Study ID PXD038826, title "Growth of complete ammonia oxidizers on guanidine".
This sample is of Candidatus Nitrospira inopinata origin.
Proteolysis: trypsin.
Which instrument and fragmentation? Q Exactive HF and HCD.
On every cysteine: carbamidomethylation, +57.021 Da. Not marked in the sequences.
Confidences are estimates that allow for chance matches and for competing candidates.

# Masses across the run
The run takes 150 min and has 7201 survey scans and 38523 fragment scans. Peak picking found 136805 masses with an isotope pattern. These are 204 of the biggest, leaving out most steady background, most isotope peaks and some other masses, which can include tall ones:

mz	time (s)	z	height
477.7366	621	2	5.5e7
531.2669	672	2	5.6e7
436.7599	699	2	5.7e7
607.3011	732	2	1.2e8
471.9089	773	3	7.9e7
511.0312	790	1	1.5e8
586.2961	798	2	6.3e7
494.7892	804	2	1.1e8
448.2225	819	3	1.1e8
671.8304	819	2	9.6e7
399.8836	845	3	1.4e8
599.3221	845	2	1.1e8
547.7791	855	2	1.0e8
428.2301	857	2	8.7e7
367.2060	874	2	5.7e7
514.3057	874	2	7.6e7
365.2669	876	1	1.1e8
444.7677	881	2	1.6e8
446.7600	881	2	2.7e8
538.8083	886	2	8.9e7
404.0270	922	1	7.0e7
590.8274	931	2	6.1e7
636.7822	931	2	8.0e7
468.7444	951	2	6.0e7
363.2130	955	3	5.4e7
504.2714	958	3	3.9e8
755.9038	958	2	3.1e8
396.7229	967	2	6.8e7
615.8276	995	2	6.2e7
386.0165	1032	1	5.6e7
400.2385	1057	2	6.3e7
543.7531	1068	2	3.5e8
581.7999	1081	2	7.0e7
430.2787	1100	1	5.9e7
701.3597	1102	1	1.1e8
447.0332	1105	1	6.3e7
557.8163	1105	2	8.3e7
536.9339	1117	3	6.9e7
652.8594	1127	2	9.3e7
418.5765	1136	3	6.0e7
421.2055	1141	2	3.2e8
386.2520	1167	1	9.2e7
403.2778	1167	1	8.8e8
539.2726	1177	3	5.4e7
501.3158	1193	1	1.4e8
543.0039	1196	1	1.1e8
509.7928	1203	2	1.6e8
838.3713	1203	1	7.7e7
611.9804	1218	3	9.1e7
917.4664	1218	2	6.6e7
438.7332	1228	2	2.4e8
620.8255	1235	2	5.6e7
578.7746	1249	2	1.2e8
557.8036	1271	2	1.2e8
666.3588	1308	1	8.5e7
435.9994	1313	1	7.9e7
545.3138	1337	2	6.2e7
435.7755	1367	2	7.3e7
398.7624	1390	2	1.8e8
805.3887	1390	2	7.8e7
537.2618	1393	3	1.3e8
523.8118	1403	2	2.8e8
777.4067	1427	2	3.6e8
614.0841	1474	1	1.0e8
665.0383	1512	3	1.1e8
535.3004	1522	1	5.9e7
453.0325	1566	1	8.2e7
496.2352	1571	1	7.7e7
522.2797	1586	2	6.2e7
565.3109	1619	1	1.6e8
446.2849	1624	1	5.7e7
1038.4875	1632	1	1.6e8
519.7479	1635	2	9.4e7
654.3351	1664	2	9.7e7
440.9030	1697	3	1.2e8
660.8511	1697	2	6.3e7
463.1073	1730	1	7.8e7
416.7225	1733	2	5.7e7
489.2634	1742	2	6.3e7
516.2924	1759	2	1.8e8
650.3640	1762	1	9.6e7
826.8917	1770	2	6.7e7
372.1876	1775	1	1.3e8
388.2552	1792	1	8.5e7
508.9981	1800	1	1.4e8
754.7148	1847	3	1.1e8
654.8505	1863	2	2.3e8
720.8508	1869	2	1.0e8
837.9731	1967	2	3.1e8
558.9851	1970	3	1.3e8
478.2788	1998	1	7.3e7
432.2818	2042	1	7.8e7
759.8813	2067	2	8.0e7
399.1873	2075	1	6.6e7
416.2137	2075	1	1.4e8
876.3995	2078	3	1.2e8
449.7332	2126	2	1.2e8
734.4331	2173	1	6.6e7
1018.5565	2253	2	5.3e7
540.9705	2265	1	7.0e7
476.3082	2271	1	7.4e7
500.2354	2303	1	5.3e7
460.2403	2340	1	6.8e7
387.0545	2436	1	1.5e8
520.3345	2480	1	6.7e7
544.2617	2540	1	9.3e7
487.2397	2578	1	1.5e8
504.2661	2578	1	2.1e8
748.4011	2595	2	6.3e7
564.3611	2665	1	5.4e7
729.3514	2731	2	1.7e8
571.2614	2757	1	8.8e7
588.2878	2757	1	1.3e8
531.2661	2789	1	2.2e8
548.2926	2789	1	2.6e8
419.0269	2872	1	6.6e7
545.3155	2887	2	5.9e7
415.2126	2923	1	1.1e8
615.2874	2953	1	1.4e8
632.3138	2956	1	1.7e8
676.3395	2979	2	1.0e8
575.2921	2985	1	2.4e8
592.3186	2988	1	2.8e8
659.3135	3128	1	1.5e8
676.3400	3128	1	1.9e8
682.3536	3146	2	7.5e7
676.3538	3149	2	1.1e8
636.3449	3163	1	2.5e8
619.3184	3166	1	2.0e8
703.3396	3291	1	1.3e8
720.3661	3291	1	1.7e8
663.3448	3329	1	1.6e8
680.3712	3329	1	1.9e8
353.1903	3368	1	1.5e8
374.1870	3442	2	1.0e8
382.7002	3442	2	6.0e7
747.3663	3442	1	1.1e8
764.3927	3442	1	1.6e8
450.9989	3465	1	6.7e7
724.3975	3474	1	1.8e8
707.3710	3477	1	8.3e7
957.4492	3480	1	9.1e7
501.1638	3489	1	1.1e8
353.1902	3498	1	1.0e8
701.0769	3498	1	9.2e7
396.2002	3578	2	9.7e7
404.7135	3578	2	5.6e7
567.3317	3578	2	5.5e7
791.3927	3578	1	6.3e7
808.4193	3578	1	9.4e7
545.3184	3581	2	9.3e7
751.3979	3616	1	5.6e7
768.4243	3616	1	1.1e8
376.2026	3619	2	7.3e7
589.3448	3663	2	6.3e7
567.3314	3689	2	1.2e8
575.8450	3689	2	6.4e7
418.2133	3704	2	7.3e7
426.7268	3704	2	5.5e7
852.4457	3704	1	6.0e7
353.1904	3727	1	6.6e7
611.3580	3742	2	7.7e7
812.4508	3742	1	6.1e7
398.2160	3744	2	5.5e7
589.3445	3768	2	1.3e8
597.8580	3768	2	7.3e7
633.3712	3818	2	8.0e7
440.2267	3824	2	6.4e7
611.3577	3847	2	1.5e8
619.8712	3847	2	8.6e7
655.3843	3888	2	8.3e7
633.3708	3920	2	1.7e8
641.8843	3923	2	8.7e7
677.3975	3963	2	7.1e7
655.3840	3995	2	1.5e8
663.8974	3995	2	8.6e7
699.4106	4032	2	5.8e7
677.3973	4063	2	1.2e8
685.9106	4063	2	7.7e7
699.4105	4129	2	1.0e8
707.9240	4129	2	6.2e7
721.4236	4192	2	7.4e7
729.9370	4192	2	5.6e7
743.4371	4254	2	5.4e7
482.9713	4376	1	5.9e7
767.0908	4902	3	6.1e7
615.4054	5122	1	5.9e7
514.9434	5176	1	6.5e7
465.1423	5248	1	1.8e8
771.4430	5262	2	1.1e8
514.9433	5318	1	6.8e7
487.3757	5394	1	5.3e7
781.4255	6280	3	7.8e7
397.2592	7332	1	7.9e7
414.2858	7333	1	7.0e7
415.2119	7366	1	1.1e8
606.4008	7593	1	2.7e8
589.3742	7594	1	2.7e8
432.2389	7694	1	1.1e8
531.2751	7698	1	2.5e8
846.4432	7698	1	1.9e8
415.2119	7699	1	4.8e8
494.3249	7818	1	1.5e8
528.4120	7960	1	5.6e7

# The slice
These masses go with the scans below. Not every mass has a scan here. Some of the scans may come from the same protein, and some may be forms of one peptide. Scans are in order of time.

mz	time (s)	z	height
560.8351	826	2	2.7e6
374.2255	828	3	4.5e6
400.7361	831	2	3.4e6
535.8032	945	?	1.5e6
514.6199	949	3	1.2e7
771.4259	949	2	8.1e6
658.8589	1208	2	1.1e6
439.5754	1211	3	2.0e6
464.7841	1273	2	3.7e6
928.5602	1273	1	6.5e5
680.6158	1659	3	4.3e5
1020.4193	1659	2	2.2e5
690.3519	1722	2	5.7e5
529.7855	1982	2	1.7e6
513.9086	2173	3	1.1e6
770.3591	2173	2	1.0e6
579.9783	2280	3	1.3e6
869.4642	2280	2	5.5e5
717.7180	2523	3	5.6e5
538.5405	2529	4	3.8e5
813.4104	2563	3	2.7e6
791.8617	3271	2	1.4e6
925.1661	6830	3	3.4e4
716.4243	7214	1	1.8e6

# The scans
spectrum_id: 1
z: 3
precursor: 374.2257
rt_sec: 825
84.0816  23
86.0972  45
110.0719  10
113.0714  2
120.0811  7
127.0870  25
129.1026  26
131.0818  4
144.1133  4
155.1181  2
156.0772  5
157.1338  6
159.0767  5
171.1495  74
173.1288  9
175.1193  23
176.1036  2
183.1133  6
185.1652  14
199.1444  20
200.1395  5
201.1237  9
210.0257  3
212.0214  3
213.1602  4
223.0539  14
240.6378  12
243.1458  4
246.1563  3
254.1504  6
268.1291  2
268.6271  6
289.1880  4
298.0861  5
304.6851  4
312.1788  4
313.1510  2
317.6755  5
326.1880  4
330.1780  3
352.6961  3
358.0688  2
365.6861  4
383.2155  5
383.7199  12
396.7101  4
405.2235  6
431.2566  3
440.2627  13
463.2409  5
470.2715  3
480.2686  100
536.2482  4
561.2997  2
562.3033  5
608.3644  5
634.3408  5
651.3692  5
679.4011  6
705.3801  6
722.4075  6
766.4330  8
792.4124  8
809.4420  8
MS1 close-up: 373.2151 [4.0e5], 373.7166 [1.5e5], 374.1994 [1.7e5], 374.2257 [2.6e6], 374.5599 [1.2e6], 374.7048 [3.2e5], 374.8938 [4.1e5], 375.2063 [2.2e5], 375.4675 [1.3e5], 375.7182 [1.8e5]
Marked peaks: 86.0972 imm. L/I | 110.0719 imm. H | 131.0818 internal SA-CO | 159.0767 internal SA | 171.1495 a2 | 173.1288 internal LS-CO | 175.1193 y1 | 183.1133 internal LS-H2O | 185.1652 internal VL-CO | 199.1444 b2 | 201.1237 internal LS | 213.1602 internal VL | 240.6378 y4^2 | 243.1458 internal AK(carb) | 312.1788 y2 | 317.6755 y5-NH3^2 | 326.1880 y5^2 | 330.1780 internal SAK(carb) | 383.2155 y3 | 396.7101 y7-NH3^2 | 405.2235 y7^2 | 463.2409 y4-NH3 | 480.2686 y4 | 634.3408 y5-NH3 | 651.3692 y5 | 705.3801 y6-NH3 | 722.4075 y6 | 792.4124 y7-NH3 | 809.4420 y7
First choice: VVLSAK(carb)PAHR 80%; else (carb)-VVLSAKPAHR 5%

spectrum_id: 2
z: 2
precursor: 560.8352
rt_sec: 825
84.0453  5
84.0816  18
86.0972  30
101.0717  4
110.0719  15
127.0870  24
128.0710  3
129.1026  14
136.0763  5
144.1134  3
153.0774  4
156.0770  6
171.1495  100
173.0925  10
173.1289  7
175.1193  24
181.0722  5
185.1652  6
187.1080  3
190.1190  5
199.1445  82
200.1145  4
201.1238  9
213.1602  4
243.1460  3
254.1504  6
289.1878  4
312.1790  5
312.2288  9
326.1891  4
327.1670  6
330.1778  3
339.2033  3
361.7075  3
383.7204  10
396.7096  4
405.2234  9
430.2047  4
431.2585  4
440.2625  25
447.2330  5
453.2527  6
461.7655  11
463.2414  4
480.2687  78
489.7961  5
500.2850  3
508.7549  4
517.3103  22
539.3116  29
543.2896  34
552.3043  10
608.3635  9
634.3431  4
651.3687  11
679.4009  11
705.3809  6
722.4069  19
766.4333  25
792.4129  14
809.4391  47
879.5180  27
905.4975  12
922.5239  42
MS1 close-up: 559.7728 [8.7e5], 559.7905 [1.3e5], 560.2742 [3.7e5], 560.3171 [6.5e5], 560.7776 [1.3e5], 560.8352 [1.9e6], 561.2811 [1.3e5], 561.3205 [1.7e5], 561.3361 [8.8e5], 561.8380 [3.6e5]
Marked peaks: 86.0972 imm. L/I | 110.0719 imm. H | 171.1495 a2 | 173.1289 internal LS-CO | 175.1193 y1 | 185.1652 internal VL-CO | 199.1445 b2 | 201.1238 internal LS | 213.1602 internal VL | 243.1460 internal AK(carb) | 312.1790 y2 | 312.2288 b3 | 326.1891 y5^2 | 330.1778 internal SAK(carb) | 361.7075 y6^2 | 396.7096 y7-NH3^2 | 405.2234 y7^2 | 453.2527 y8-NH3^2 | 461.7655 y8^2 | 463.2414 y4-NH3 | 480.2687 y4 | 634.3431 y5-NH3 | 651.3687 y5 | 705.3809 y6-NH3 | 722.4069 y6 | 792.4129 y7-NH3 | 809.4391 y7 | 905.4975 y8-NH3 | 922.5239 y8
First choice: VVLSAK(carb)PAHR 90%

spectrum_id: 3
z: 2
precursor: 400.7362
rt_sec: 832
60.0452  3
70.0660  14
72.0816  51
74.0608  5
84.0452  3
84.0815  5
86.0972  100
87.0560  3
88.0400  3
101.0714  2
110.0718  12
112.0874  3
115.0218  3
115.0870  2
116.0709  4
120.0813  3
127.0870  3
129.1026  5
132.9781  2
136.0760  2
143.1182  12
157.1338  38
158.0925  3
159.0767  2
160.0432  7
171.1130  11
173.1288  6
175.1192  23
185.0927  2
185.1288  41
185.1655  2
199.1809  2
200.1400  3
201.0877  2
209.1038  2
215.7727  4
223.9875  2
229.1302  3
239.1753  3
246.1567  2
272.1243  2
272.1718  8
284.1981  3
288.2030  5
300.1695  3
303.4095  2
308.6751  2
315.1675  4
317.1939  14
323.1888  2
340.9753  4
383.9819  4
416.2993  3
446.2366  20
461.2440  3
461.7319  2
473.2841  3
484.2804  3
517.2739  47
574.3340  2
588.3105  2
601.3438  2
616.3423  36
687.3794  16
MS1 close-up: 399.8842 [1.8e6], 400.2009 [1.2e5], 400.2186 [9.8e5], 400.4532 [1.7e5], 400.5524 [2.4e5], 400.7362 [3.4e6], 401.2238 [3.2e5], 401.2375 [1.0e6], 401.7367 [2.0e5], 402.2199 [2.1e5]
Marked peaks: 72.0816 imm. V | 84.0452 imm. E-H2O | 86.0972 imm. L/I | 112.0874 imm. R-NH3 | 143.1182 internal AV-CO | 157.1338 a2 | 158.0925 y1-NH3 | 171.1130 internal AV | 175.1192 y1 | 185.1288 b2 | 201.0877 internal AE | 229.1302 y2-NH3 | 246.1567 y2 | 272.1243 internal AEA | 284.1981 b3 | 300.1695 y3-NH3 | 308.6751 y6^2 | 317.1939 y3 | 446.2366 y4 | 484.2804 b5 | 517.2739 y5 | 616.3423 y6 | 687.3794 y7
First choice: LAVAEAAR 99%

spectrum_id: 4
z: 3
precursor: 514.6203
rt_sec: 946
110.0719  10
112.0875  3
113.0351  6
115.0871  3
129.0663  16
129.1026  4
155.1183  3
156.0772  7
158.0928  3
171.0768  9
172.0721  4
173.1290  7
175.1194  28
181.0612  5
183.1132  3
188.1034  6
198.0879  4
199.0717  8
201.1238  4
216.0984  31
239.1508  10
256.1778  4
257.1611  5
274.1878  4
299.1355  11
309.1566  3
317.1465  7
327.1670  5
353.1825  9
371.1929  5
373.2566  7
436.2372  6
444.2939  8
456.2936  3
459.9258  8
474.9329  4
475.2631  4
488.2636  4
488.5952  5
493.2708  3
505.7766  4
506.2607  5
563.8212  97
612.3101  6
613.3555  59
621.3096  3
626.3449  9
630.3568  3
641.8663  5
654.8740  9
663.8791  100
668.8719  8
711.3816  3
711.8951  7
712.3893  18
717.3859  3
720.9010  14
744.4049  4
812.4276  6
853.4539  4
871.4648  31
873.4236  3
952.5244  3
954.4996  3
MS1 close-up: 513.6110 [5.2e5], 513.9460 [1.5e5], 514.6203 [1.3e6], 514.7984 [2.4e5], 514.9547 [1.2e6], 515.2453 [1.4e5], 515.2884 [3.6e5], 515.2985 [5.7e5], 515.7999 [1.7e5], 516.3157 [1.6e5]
Marked peaks: 112.0875 imm. R-NH3 | 158.0928 y1-NH3 | 173.1290 internal TV-CO | 175.1194 y1 | 183.1132 internal TV-H2O | 188.1034 a2 | 198.0879 b2-H2O | 199.0717 b2-NH3 | 201.1238 internal TV | 216.0984 b2 | 256.1778 y2-H2O | 257.1611 y2-NH3 | 274.1878 y2 | 299.1355 b3-H2O | 317.1465 b3 | 373.2566 y3 | 436.2372 y9^2 | 444.2939 y4 | 456.2936 internal TVVR | 505.7766 y10-NH3^2 | 563.8212 y11^2 | 613.3555 y12^2 | 630.3568 y6 | 654.8740 y13-H2O^2 | 663.8791 y13^2 | 711.8951 y14-H2O^2 | 712.3893 y14-NH3^2 | 717.3859 y7 | 720.9010 y14^2 | 853.4539 y9-H2O | 871.4648 y9
First choice: TNTVVRPGSDAAVVR 99%

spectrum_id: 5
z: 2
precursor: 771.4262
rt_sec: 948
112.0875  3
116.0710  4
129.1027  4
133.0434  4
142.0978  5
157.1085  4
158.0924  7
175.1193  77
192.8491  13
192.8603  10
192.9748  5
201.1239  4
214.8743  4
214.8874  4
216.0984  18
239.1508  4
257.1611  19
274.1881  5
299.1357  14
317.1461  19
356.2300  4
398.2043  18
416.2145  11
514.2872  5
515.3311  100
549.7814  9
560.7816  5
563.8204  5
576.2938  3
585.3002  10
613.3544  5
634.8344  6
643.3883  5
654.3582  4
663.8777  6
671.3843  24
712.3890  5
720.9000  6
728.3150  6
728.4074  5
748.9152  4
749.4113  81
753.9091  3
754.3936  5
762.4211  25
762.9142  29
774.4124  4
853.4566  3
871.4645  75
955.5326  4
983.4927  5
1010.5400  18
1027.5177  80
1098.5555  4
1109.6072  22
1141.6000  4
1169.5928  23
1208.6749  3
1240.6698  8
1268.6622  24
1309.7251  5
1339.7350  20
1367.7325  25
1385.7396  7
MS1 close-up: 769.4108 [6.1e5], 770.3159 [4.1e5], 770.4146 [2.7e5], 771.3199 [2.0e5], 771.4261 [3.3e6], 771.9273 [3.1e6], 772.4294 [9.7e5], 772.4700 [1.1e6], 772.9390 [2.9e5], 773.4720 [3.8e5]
The same neutral mass as scan 4, in a different charge state and at about the same time. Recurring here: that scan's b3, y1, y2, y9, y11^2, y12^2, y13^2 and y14^2.
Marked peaks: 112.0875 imm. R-NH3 | 157.1085 y1-H2O | 158.0924 y1-NH3 | 175.1193 y1 | 201.1239 internal TV | 216.0984 b2 | 257.1611 y2-NH3 | 274.1881 y2 | 299.1357 b3-H2O | 317.1461 b3 | 356.2300 y3-NH3 | 398.2043 b4-H2O | 416.2145 b4 | 514.2872 y10^2 | 515.3311 y5 | 549.7814 b11^2 | 563.8204 y11^2 | 576.2938 b12-H2O^2 | 585.3002 b12^2 | 613.3544 y12^2 | 634.8344 b13^2 | 643.3883 a6 | 654.3582 b6-NH3 | 663.8777 y13^2 | 671.3843 b6 | 712.3890 y14-NH3^2 | 720.9000 y14^2 | 762.4211 precursor-H2O^2 | 762.9142 precursor-NH3^2 | 774.4124 y8 | 853.4566 y9-H2O | 871.4645 y9 | 1010.5400 y10-NH3 | 1027.5177 b10 | 1098.5555 b11 | 1109.6072 y11-NH3 | 1141.6000 a12 | 1169.5928 b12 | 1208.6749 y12-NH3 | 1240.6698 a13 | 1268.6622 b13 | 1309.7251 y13-NH3 | 1339.7350 a14 | 1367.7325 b14
First choice: TNTVVRPGSDAAVVR 99%

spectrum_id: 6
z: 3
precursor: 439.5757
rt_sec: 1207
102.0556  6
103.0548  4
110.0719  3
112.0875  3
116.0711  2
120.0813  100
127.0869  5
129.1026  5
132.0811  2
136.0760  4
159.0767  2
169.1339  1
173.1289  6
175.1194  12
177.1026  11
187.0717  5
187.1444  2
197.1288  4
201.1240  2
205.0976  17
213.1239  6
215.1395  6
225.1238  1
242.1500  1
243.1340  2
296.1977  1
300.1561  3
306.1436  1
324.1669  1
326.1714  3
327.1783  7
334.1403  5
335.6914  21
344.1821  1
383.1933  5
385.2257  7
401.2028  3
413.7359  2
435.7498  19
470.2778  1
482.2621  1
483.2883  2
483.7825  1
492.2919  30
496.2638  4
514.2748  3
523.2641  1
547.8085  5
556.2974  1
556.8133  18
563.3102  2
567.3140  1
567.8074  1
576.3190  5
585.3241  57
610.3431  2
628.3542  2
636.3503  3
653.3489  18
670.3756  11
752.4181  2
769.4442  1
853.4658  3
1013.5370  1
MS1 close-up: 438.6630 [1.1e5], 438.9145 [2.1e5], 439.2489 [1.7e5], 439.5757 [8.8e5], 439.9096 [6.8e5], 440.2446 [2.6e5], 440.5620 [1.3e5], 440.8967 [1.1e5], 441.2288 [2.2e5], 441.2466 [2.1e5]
Marked peaks: 102.0556 imm. E | 112.0875 imm. R-NH3 | 120.0813 imm. F | 159.0767 internal GE-CO | 169.1339 internal VP-CO | 173.1289 internal TV-CO | 175.1194 y1 | 177.1026 a2 | 187.0717 internal GE | 187.1444 internal LT-CO | 197.1288 internal VP | 201.1240 internal TV | 205.0976 b2 | 215.1395 internal LT | 225.1238 internal EL-H2O | 243.1340 internal EL | 300.1561 internal GEL | 306.1436 a3 | 326.1714 internal ELT-H2O | 327.1783 y5-NH3^2 | 334.1403 b3 | 335.6914 y5^2 | 344.1821 internal ELT | 385.2257 y6^2 | 401.2028 internal GELT | 435.7498 y7^2 | 483.2883 y8-H2O^2 | 483.7825 y8-NH3^2 | 492.2919 y8^2 | 496.2638 internal PQNR | 547.8085 y9-H2O^2 | 556.2974 y4-NH3 | 556.8133 y9^2 | 576.3190 y10-H2O^2 | 585.3241 y10^2 | 653.3489 y5-NH3 | 670.3756 y5 | 752.4181 y6-NH3 | 769.4442 y6 | 853.4658 y7-NH3
First choice: FGELTVPQNRR 99%

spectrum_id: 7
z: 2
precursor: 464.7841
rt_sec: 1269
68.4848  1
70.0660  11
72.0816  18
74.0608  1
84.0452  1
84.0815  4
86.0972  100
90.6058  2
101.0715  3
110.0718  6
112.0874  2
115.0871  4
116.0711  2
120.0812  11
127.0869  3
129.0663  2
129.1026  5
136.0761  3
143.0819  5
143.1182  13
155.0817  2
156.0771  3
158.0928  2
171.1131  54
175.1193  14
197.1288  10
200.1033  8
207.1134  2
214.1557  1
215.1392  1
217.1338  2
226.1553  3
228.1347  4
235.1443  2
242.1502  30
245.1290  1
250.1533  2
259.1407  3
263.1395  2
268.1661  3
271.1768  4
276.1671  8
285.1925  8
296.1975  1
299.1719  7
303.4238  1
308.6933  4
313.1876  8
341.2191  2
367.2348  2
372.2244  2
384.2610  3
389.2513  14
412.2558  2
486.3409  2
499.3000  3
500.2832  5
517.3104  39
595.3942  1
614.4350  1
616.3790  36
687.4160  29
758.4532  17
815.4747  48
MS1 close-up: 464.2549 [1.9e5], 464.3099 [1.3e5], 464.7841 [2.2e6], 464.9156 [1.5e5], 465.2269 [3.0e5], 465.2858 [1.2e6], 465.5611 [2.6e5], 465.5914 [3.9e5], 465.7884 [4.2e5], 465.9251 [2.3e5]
Marked peaks: 72.0816 imm. V | 74.0608 imm. T | 84.0452 imm. Q-NH3 | 86.0972 imm. L/I | 101.0715 imm. Q | 112.0874 imm. R-NH3 | 115.0871 internal AA-CO | 129.0663 internal GA | 143.0819 internal AA | 143.1182 a2 | 158.0928 y1-NH3 | 171.1131 b2 | 175.1193 y1 | 197.1288 internal LT-H2O | 200.1033 internal GAA | 214.1557 a3 | 215.1392 internal LT | 228.1347 internal VQ | 242.1502 b3 | 250.1533 y4-H2O^2 | 259.1407 y2-NH3 | 276.1671 y2 | 285.1925 a4 | 299.1719 internal AVQ | 308.6933 y5^2 | 313.1876 b4 | 341.2191 internal VQL | 372.2244 y3-NH3 | 384.2610 a5 | 389.2513 y3 | 412.2558 b5 | 499.3000 y4-H2O | 500.2832 y4-NH3 | 517.3104 y4 | 616.3790 y5 | 687.4160 y6 | 758.4532 y7 | 815.4747 y8
First choice: LGAAVQLTR 99%

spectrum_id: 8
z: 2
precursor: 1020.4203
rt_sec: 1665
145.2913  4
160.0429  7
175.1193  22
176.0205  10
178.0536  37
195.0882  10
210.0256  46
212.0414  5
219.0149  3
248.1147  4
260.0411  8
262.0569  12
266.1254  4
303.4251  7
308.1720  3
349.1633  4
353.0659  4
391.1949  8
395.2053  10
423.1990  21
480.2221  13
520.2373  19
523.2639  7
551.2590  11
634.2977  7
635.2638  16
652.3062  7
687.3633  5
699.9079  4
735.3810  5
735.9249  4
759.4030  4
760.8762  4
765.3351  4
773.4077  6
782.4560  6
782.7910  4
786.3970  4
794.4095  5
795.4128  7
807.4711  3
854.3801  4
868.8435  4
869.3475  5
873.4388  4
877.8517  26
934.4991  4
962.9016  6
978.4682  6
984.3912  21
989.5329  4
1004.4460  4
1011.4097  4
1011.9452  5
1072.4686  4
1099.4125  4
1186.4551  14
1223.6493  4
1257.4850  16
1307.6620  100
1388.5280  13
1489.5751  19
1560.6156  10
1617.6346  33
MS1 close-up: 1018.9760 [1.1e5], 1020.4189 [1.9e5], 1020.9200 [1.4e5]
Marked peaks: 175.1193 y1 | 195.0882 internal HG | 266.1254 internal HGA | 308.1720 internal GIH | 391.1949 y3 | 395.2053 a4 | 423.1990 b4 | 480.2221 b5 | 520.2373 y4 | 523.2639 a6 | 551.2590 b6 | 634.2977 b7-H2O | 635.2638 y5 | 652.3062 b7 | 765.3351 b8-H2O | 854.3801 b9 | 868.8435 b17^2 | 869.3475 b17^2 13C | 877.8517 y16^2 | 962.9016 y18^2 | 984.3912 y8 | 1011.4097 precursor-H2O^2 | 1099.4125 y9 | 1186.4551 y10 | 1257.4850 y11 | 1388.5280 y12 | 1489.5751 y13 | 1560.6156 y14 | 1617.6346 y15
First choice: DGIHGATMASDSFDDESER 99%

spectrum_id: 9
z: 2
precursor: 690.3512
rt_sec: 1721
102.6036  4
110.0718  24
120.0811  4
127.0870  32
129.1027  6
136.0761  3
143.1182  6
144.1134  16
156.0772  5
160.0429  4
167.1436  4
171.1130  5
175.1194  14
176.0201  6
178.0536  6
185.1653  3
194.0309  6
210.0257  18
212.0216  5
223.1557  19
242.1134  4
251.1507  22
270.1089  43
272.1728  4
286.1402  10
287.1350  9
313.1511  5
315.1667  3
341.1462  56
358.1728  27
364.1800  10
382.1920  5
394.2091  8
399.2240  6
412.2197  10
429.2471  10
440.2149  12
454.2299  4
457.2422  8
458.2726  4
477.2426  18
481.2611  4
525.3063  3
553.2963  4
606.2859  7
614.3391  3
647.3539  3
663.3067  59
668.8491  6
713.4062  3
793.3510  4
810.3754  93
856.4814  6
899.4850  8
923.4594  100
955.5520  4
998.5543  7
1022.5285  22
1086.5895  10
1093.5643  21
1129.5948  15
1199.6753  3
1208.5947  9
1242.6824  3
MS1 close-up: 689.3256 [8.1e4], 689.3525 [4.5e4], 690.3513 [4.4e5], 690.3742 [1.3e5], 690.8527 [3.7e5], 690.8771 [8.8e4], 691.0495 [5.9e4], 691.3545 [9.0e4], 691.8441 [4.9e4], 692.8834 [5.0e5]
Marked peaks: 120.0811 imm. F | 143.1182 internal AV-CO | 144.1134 a1 | 171.1130 internal AV | 175.1194 y1 | 270.1089 b2-NH3 | 286.1402 internal DAV | 287.1350 b2 | 341.1462 b3-NH3 | 358.1728 b3 | 399.2240 internal DAVL | 429.2471 a4 | 440.2149 b4-NH3 | 457.2422 b4 | 477.2426 y4 | 553.2963 b5-NH3 | 606.2859 y5 | 663.3067 y6 | 793.3510 y7-NH3 | 810.3754 y7 | 923.4594 y8 | 1022.5285 y9 | 1093.5643 y10 | 1208.5947 y11
First choice: K(carb)DAVLFGESQSR 70%; else (carb)-KDAVLFGESQSR 15%

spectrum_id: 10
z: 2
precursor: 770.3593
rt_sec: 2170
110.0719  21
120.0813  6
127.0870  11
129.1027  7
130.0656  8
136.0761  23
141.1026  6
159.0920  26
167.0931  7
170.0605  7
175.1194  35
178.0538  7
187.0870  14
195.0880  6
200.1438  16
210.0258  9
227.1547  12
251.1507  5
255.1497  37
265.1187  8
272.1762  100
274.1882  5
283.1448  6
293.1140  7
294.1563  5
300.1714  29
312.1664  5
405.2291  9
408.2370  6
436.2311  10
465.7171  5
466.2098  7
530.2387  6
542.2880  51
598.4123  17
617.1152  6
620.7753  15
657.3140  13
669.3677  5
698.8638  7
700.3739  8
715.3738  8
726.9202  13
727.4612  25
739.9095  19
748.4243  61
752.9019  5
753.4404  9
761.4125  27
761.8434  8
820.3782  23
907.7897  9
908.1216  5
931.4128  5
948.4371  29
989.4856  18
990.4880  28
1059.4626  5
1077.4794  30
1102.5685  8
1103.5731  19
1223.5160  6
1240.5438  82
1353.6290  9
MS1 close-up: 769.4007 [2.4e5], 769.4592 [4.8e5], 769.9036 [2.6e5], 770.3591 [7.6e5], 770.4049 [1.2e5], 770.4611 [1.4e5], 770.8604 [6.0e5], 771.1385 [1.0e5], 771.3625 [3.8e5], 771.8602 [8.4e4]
Marked peaks: 110.0719 imm. H | 136.0761 imm. Y | 159.0920 imm. W | 175.1194 y1 | 265.1187 internal YE-CO | 272.1762 a2 | 274.1882 y2 | 293.1140 internal YE | 300.1714 b2 | 405.2291 y3 | 465.7171 y7-H2O^2 | 466.2098 y7-NH3^2 | 530.2387 y8-H2O^2 | 542.2880 y4 | 620.7753 y9^2 | 657.3140 y5 | 761.8434 precursor-NH3^2 | 820.3782 y6 | 931.4128 y7-NH3 | 948.4371 y7 | 1059.4626 y8-H2O | 1077.4794 y8 | 1223.5160 y9-NH3 | 1240.5438 y9 | 1353.6290 y10
First choice: WIYEQYDHMVR 99%

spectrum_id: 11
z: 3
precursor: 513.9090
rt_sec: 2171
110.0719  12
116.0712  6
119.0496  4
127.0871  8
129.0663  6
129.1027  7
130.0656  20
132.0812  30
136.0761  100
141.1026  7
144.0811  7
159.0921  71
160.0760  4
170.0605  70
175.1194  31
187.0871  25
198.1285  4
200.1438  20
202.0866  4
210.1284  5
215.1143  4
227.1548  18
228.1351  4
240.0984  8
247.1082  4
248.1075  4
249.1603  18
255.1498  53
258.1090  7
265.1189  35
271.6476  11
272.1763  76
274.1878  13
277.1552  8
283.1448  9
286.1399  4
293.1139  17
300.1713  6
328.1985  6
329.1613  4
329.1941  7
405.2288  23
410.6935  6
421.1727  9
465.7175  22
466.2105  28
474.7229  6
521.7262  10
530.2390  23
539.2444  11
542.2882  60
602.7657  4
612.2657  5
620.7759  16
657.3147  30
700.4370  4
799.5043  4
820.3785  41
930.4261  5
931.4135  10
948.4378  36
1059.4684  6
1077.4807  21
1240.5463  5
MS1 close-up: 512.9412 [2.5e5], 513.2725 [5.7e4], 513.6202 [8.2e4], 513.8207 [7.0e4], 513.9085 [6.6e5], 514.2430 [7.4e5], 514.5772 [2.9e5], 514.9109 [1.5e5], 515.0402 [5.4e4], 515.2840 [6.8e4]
Same neutral mass as scan 10, at another charge and at about the same time. Recurring here: scan 10's y3, y4, y5, y6, y7, y8, y9 and y9^2.
Marked peaks: 110.0719 imm. H | 136.0761 imm. Y | 159.0921 imm. W | 175.1194 y1 | 240.0984 internal EQ-H2O | 249.1603 internal IY-CO | 258.1090 internal EQ | 265.1189 internal YE-CO | 271.6476 y4^2 | 272.1763 a2 | 274.1878 y2 | 277.1552 internal IY | 293.1139 internal YE | 300.1713 b2 | 329.1613 y5^2 | 405.2288 y3 | 410.6935 y6^2 | 421.1727 internal YEQ | 465.7175 y7-H2O^2 | 466.2105 y7-NH3^2 | 474.7229 y7^2 | 530.2390 y8-H2O^2 | 539.2444 y8^2 | 542.2882 y4 | 612.2657 y9-NH3^2 | 620.7759 y9^2 | 657.3147 y5 | 820.3785 y6 | 930.4261 y7-H2O | 931.4135 y7-NH3 | 948.4378 y7 | 1059.4684 y8-H2O | 1077.4807 y8 | 1240.5463 y9
First choice: WIYEQYDHMVR 99%

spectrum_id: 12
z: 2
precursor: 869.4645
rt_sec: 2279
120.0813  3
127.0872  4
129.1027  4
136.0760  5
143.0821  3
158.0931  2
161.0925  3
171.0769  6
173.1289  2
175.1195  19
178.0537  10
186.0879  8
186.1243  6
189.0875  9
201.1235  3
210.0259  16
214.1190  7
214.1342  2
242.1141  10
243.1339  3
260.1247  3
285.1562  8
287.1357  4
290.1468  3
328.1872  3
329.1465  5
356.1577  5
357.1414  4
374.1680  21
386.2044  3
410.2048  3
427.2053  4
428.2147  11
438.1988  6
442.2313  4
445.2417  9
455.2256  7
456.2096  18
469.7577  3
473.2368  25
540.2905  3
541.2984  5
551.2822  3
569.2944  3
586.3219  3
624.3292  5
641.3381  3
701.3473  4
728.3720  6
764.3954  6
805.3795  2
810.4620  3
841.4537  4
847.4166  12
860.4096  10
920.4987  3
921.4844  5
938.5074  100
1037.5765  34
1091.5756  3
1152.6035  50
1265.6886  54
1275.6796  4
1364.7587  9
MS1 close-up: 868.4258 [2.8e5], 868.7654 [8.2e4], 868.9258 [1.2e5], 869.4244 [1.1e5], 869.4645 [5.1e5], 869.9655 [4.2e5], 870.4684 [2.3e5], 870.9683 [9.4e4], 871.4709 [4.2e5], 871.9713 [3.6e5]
Marked peaks: 158.0931 y1-NH3 | 161.0925 a2 | 171.0769 b2-H2O | 173.1289 internal LS-CO | 175.1195 y1 | 186.0879 internal AN | 186.1243 internal NV-CO | 189.0875 b2 | 201.1235 internal LS | 214.1190 internal NV | 242.1141 b3-H2O | 260.1247 b3 | 285.1562 internal ANV | 287.1357 internal TAN | 290.1468 y2 | 328.1872 internal VID | 356.1577 b4-H2O | 357.1414 b4-NH3 | 374.1680 b4 | 386.2044 internal TANV | 427.2053 y3 | 442.2313 internal NVID | 445.2417 a5 | 455.2256 b5-H2O | 456.2096 b5-NH3 | 469.7577 y8^2 | 473.2368 b5 | 540.2905 y4 | 569.2944 b6-NH3 | 586.3219 b6 | 641.3381 y5 | 701.3473 b7 | 728.3720 y6 | 841.4537 y7 | 920.4987 y8-H2O | 921.4844 y8-NH3 | 938.5074 y8 | 1037.5765 y9 | 1152.6035 y10 | 1265.6886 y11 | 1364.7587 y12
First choice: STANVIDVPLSTLHDR 99%

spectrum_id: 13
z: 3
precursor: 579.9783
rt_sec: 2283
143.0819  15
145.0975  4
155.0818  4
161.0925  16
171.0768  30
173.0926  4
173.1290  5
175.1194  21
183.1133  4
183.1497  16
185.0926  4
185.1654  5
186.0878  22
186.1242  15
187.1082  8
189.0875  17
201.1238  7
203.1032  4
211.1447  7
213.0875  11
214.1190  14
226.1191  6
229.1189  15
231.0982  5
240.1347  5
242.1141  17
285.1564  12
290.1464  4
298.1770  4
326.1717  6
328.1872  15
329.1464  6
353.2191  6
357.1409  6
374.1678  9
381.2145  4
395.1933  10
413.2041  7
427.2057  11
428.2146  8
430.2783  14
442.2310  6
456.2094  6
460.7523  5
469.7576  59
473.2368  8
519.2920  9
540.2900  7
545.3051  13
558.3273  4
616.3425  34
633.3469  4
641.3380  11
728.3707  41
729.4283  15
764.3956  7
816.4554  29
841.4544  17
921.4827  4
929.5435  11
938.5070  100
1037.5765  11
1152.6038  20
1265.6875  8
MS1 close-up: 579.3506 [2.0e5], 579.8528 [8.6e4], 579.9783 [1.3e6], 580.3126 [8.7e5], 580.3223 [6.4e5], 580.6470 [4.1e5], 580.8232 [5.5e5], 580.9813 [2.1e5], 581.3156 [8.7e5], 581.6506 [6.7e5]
Same neutral mass as scan 12, at another charge and at about the same time. The peaks in common include that scan's y5, y6, y7, y8, y8^2, y9, y10 and y11.
Marked peaks: 145.0975 internal TA-CO | 155.0818 internal TA-H2O | 161.0925 a2 | 171.0768 b2-H2O | 173.0926 internal TA | 173.1290 internal LS-CO | 175.1194 y1 | 183.1133 internal LS-H2O | 183.1497 internal PL-CO | 186.0878 internal AN | 186.1242 internal NV-CO | 189.0875 b2 | 201.1238 internal LS | 211.1447 internal PL | 214.1190 internal NV | 229.1189 internal ID | 242.1141 b3-H2O | 285.1564 internal ANV | 290.1464 y2 | 298.1770 internal PLS | 328.1872 internal VID | 357.1409 b4-NH3 | 374.1678 b4 | 427.2057 y3 | 442.2310 internal NVID | 456.2094 b5-NH3 | 460.7523 y8-H2O^2 | 469.7576 y8^2 | 473.2368 b5 | 519.2920 y9^2 | 540.2900 y4 | 633.3469 y11^2 | 641.3380 y5 | 728.3707 y6 | 841.4544 y7 | 921.4827 y8-NH3 | 938.5070 y8 | 1037.5765 y9 | 1152.6038 y10 | 1265.6875 y11
First choice: STANVIDVPLSTLHDR 99%

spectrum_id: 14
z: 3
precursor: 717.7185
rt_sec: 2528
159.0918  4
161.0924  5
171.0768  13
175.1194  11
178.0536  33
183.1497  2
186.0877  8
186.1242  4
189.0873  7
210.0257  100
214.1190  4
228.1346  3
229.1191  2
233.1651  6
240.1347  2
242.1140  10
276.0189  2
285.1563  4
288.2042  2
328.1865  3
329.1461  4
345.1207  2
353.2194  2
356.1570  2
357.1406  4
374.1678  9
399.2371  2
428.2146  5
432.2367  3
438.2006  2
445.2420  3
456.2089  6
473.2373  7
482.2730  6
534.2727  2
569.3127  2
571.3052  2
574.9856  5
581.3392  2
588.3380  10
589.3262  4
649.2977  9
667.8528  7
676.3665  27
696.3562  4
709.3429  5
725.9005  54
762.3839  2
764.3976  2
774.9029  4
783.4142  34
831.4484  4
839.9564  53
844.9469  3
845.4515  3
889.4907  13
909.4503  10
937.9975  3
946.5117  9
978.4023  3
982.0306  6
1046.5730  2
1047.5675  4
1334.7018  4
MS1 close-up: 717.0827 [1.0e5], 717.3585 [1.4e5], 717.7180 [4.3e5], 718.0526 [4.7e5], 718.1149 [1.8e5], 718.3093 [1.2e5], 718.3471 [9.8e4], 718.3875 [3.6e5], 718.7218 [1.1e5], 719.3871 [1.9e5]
Against scan 12, this peptide measures about 413.22 Da heavier. Shared peaks include scan 12's b2, b4, b5 and y1. Moved by the same mass, divided by the ion's charge: that scan's y8^2 to 676.3665 (y11^2 here).
Marked peaks: 159.0918 imm. W | 161.0924 a2 | 171.0768 b2-H2O | 175.1194 y1 | 186.0877 internal AN | 186.1242 internal NV-CO | 189.0873 b2 | 214.1190 internal NV | 229.1191 internal ID | 242.1140 b3-H2O | 285.1563 internal ANV | 328.1865 internal VID | 356.1570 b4-H2O | 357.1406 b4-NH3 | 374.1678 b4 | 432.2367 y3 | 445.2420 a5 | 456.2089 b5-NH3 | 473.2373 b5 | 588.3380 y4 | 667.8528 y11-NH3^2 | 676.3665 y11^2 | 725.9005 y12^2 | 774.9029 y13-NH3^2 | 783.4142 y13^2 | 831.4484 y14-NH3^2 | 839.9564 y14^2 | 889.4907 y15^2 | 937.9975 y16-NH3^2 | 946.5117 y16^2 | 982.0306 y17^2 | 1334.7018 y11-NH3
First choice: STANVIDVPLSTLHDRWAR 99%

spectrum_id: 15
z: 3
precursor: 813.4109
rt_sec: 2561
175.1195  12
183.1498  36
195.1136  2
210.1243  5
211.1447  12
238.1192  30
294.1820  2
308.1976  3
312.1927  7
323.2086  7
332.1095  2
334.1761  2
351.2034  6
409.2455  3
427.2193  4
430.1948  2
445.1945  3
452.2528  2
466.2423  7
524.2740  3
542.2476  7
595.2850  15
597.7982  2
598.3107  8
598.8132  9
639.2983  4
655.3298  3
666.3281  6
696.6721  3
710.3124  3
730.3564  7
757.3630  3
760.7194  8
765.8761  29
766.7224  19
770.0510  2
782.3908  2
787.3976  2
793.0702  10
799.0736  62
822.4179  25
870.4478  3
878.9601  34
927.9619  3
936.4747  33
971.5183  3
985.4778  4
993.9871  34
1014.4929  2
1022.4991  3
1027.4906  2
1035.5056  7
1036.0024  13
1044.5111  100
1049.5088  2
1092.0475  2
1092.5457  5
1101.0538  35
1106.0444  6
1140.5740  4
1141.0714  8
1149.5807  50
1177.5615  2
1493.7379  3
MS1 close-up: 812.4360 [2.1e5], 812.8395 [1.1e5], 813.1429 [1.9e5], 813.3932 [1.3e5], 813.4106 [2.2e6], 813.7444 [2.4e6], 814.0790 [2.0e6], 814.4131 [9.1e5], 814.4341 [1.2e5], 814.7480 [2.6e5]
Marked peaks: 175.1195 y1 | 183.1498 internal PI-CO | 210.1243 a2 | 211.1447 internal PI | 238.1192 b2 | 294.1820 internal PIT-H2O | 312.1927 internal PIT | 323.2086 a3 | 332.1095 internal TDD | 351.2034 b3 | 427.2193 internal PITD | 445.1945 internal ITDD | 452.2528 b4 | 466.2423 y3 | 542.2476 internal PITDD | 595.2850 y4 | 597.7982 y9^2 | 655.3298 internal PITDDL | 666.3281 y10^2 | 696.6721 y17^3 | 710.3124 y5 | 730.3564 y11^2 | 757.3630 y12-NH3^2 | 765.8761 y12^2 | 766.7224 y19^3 | 822.4179 y13^2 | 870.4478 y14-NH3^2 | 878.9601 y14^2 | 927.9619 y15-NH3^2 | 936.4747 y15^2 | 985.4778 y16-NH3^2 | 993.9871 y16^2 | 1035.5056 y17-H2O^2 | 1036.0024 y17-NH3^2 | 1044.5111 y17^2 | 1092.0475 y18-H2O^2 | 1092.5457 y18-NH3^2 | 1101.0538 y18^2 | 1140.5740 y19-H2O^2 | 1141.0714 y19-NH3^2 | 1149.5807 y19^2 | 1177.5615 y9-NH3
First choice: (carb)-PPITDDLIAQHNLTRDEYQR 75%; else something else 25%

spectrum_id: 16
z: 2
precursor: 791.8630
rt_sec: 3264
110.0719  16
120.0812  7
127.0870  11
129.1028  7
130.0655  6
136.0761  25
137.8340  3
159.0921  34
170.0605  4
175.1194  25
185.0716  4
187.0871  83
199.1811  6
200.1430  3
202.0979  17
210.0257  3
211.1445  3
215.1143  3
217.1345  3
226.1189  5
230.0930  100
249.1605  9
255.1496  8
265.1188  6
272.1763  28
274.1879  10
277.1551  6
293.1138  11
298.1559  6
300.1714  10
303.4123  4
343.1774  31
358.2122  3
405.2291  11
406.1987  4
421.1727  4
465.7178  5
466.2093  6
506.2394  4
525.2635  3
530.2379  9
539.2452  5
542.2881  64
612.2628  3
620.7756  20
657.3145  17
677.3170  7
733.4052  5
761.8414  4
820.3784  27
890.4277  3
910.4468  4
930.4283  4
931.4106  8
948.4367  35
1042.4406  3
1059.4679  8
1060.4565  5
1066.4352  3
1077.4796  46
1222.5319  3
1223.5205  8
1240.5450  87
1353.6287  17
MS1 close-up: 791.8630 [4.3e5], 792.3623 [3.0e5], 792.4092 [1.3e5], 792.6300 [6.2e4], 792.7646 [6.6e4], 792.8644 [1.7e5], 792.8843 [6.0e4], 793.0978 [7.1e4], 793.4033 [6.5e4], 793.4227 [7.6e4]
Relative to scan 11, this peptide measures about 43.01 Da heavier. The peaks in common include that scan's y4, y5, y6, y7, y8, y8^2, y9 and y9^2. Moved by the same mass: that scan's b2 to 343.1774.
Marked peaks: 110.0719 imm. H | 136.0761 imm. Y | 159.0921 imm. W | 175.1194 y1 | 202.0979 a1 | 230.0930 b1 | 249.1605 internal IY-CO | 265.1188 internal YE-CO | 274.1879 y2 | 277.1551 internal IY | 293.1138 internal YE | 343.1774 b2 | 405.2291 y3 | 406.1987 internal IYE | 421.1727 internal YEQ | 465.7178 y7-H2O^2 | 466.2093 y7-NH3^2 | 506.2394 b3 | 525.2635 y4-NH3 | 530.2379 y8-H2O^2 | 539.2452 y8^2 | 542.2881 y4 | 612.2628 y9-NH3^2 | 620.7756 y9^2 | 657.3145 y5 | 677.3170 y10^2 | 820.3784 y6 | 930.4283 y7-H2O | 931.4106 y7-NH3 | 948.4367 y7 | 1059.4679 y8-H2O | 1060.4565 y8-NH3 | 1077.4796 y8 | 1222.5319 y9-H2O | 1223.5205 y9-NH3 | 1240.5450 y9 | 1353.6287 y10
First choice: (carb)-WIYEQYDHMVR 85%; else something else 15%

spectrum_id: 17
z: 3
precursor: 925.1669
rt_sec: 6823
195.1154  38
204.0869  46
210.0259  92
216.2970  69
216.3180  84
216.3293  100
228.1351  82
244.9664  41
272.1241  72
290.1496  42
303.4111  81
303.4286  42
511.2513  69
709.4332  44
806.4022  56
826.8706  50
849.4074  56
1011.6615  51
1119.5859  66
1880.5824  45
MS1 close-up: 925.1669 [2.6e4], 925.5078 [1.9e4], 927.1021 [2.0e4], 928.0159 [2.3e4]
Marked peaks: no ion series assigned
First choice: no peptide assigned

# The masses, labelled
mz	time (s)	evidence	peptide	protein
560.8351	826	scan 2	VVLSAK(carb)PAHR	purL
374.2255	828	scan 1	VVLSAK(carb)PAHR (site uncertain)	purL
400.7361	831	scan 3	LAVAEAAR	purL
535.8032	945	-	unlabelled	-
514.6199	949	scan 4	TNTVVRPGSDAAVVR	purL
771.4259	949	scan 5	TNTVVRPGSDAAVVR	purL
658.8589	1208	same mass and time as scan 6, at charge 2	FGELTVPQNRR	purL
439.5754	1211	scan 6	FGELTVPQNRR	purL
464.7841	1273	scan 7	LGAAVQLTR	purL
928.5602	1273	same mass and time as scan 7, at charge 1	LGAAVQLTR	purL
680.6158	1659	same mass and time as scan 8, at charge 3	DGIHGATMASDSFDDESER	purL
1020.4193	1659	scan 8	DGIHGATMASDSFDDESER	purL
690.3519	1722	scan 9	K(carb)DAVLFGESQSR (site uncertain)	purL
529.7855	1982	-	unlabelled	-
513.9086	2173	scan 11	WIYEQYDHMVR	purL
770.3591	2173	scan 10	WIYEQYDHMVR	purL
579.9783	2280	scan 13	STANVIDVPLSTLHDR	purL
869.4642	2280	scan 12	STANVIDVPLSTLHDR	purL
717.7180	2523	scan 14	STANVIDVPLSTLHDRWAR	purL
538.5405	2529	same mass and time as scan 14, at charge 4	STANVIDVPLSTLHDRWAR	purL
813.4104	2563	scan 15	(carb)-PPITDDLIAQHNLTRDEYQR (uncertain)	purL, if the peptide is right
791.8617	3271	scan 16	(carb)-WIYEQYDHMVR	purL
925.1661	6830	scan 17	unlabelled	-
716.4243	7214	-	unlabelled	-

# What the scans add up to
- Scans 1, 2, 3, 4, 5, 6, 7, 8, 9, 10, 11, 12, 13, 14 and 16: 10 peptides of Phosphoribosylformylglycinamidine synthase subunit PurL (purL, A0A0S4KUH1, Candidatus Nitrospira). These scans cover residues 130-140, 212-230, 417-442, 471-478, 650-658, 663-684 and 718-736 of its 745 residues. Scan 15 may belong here too.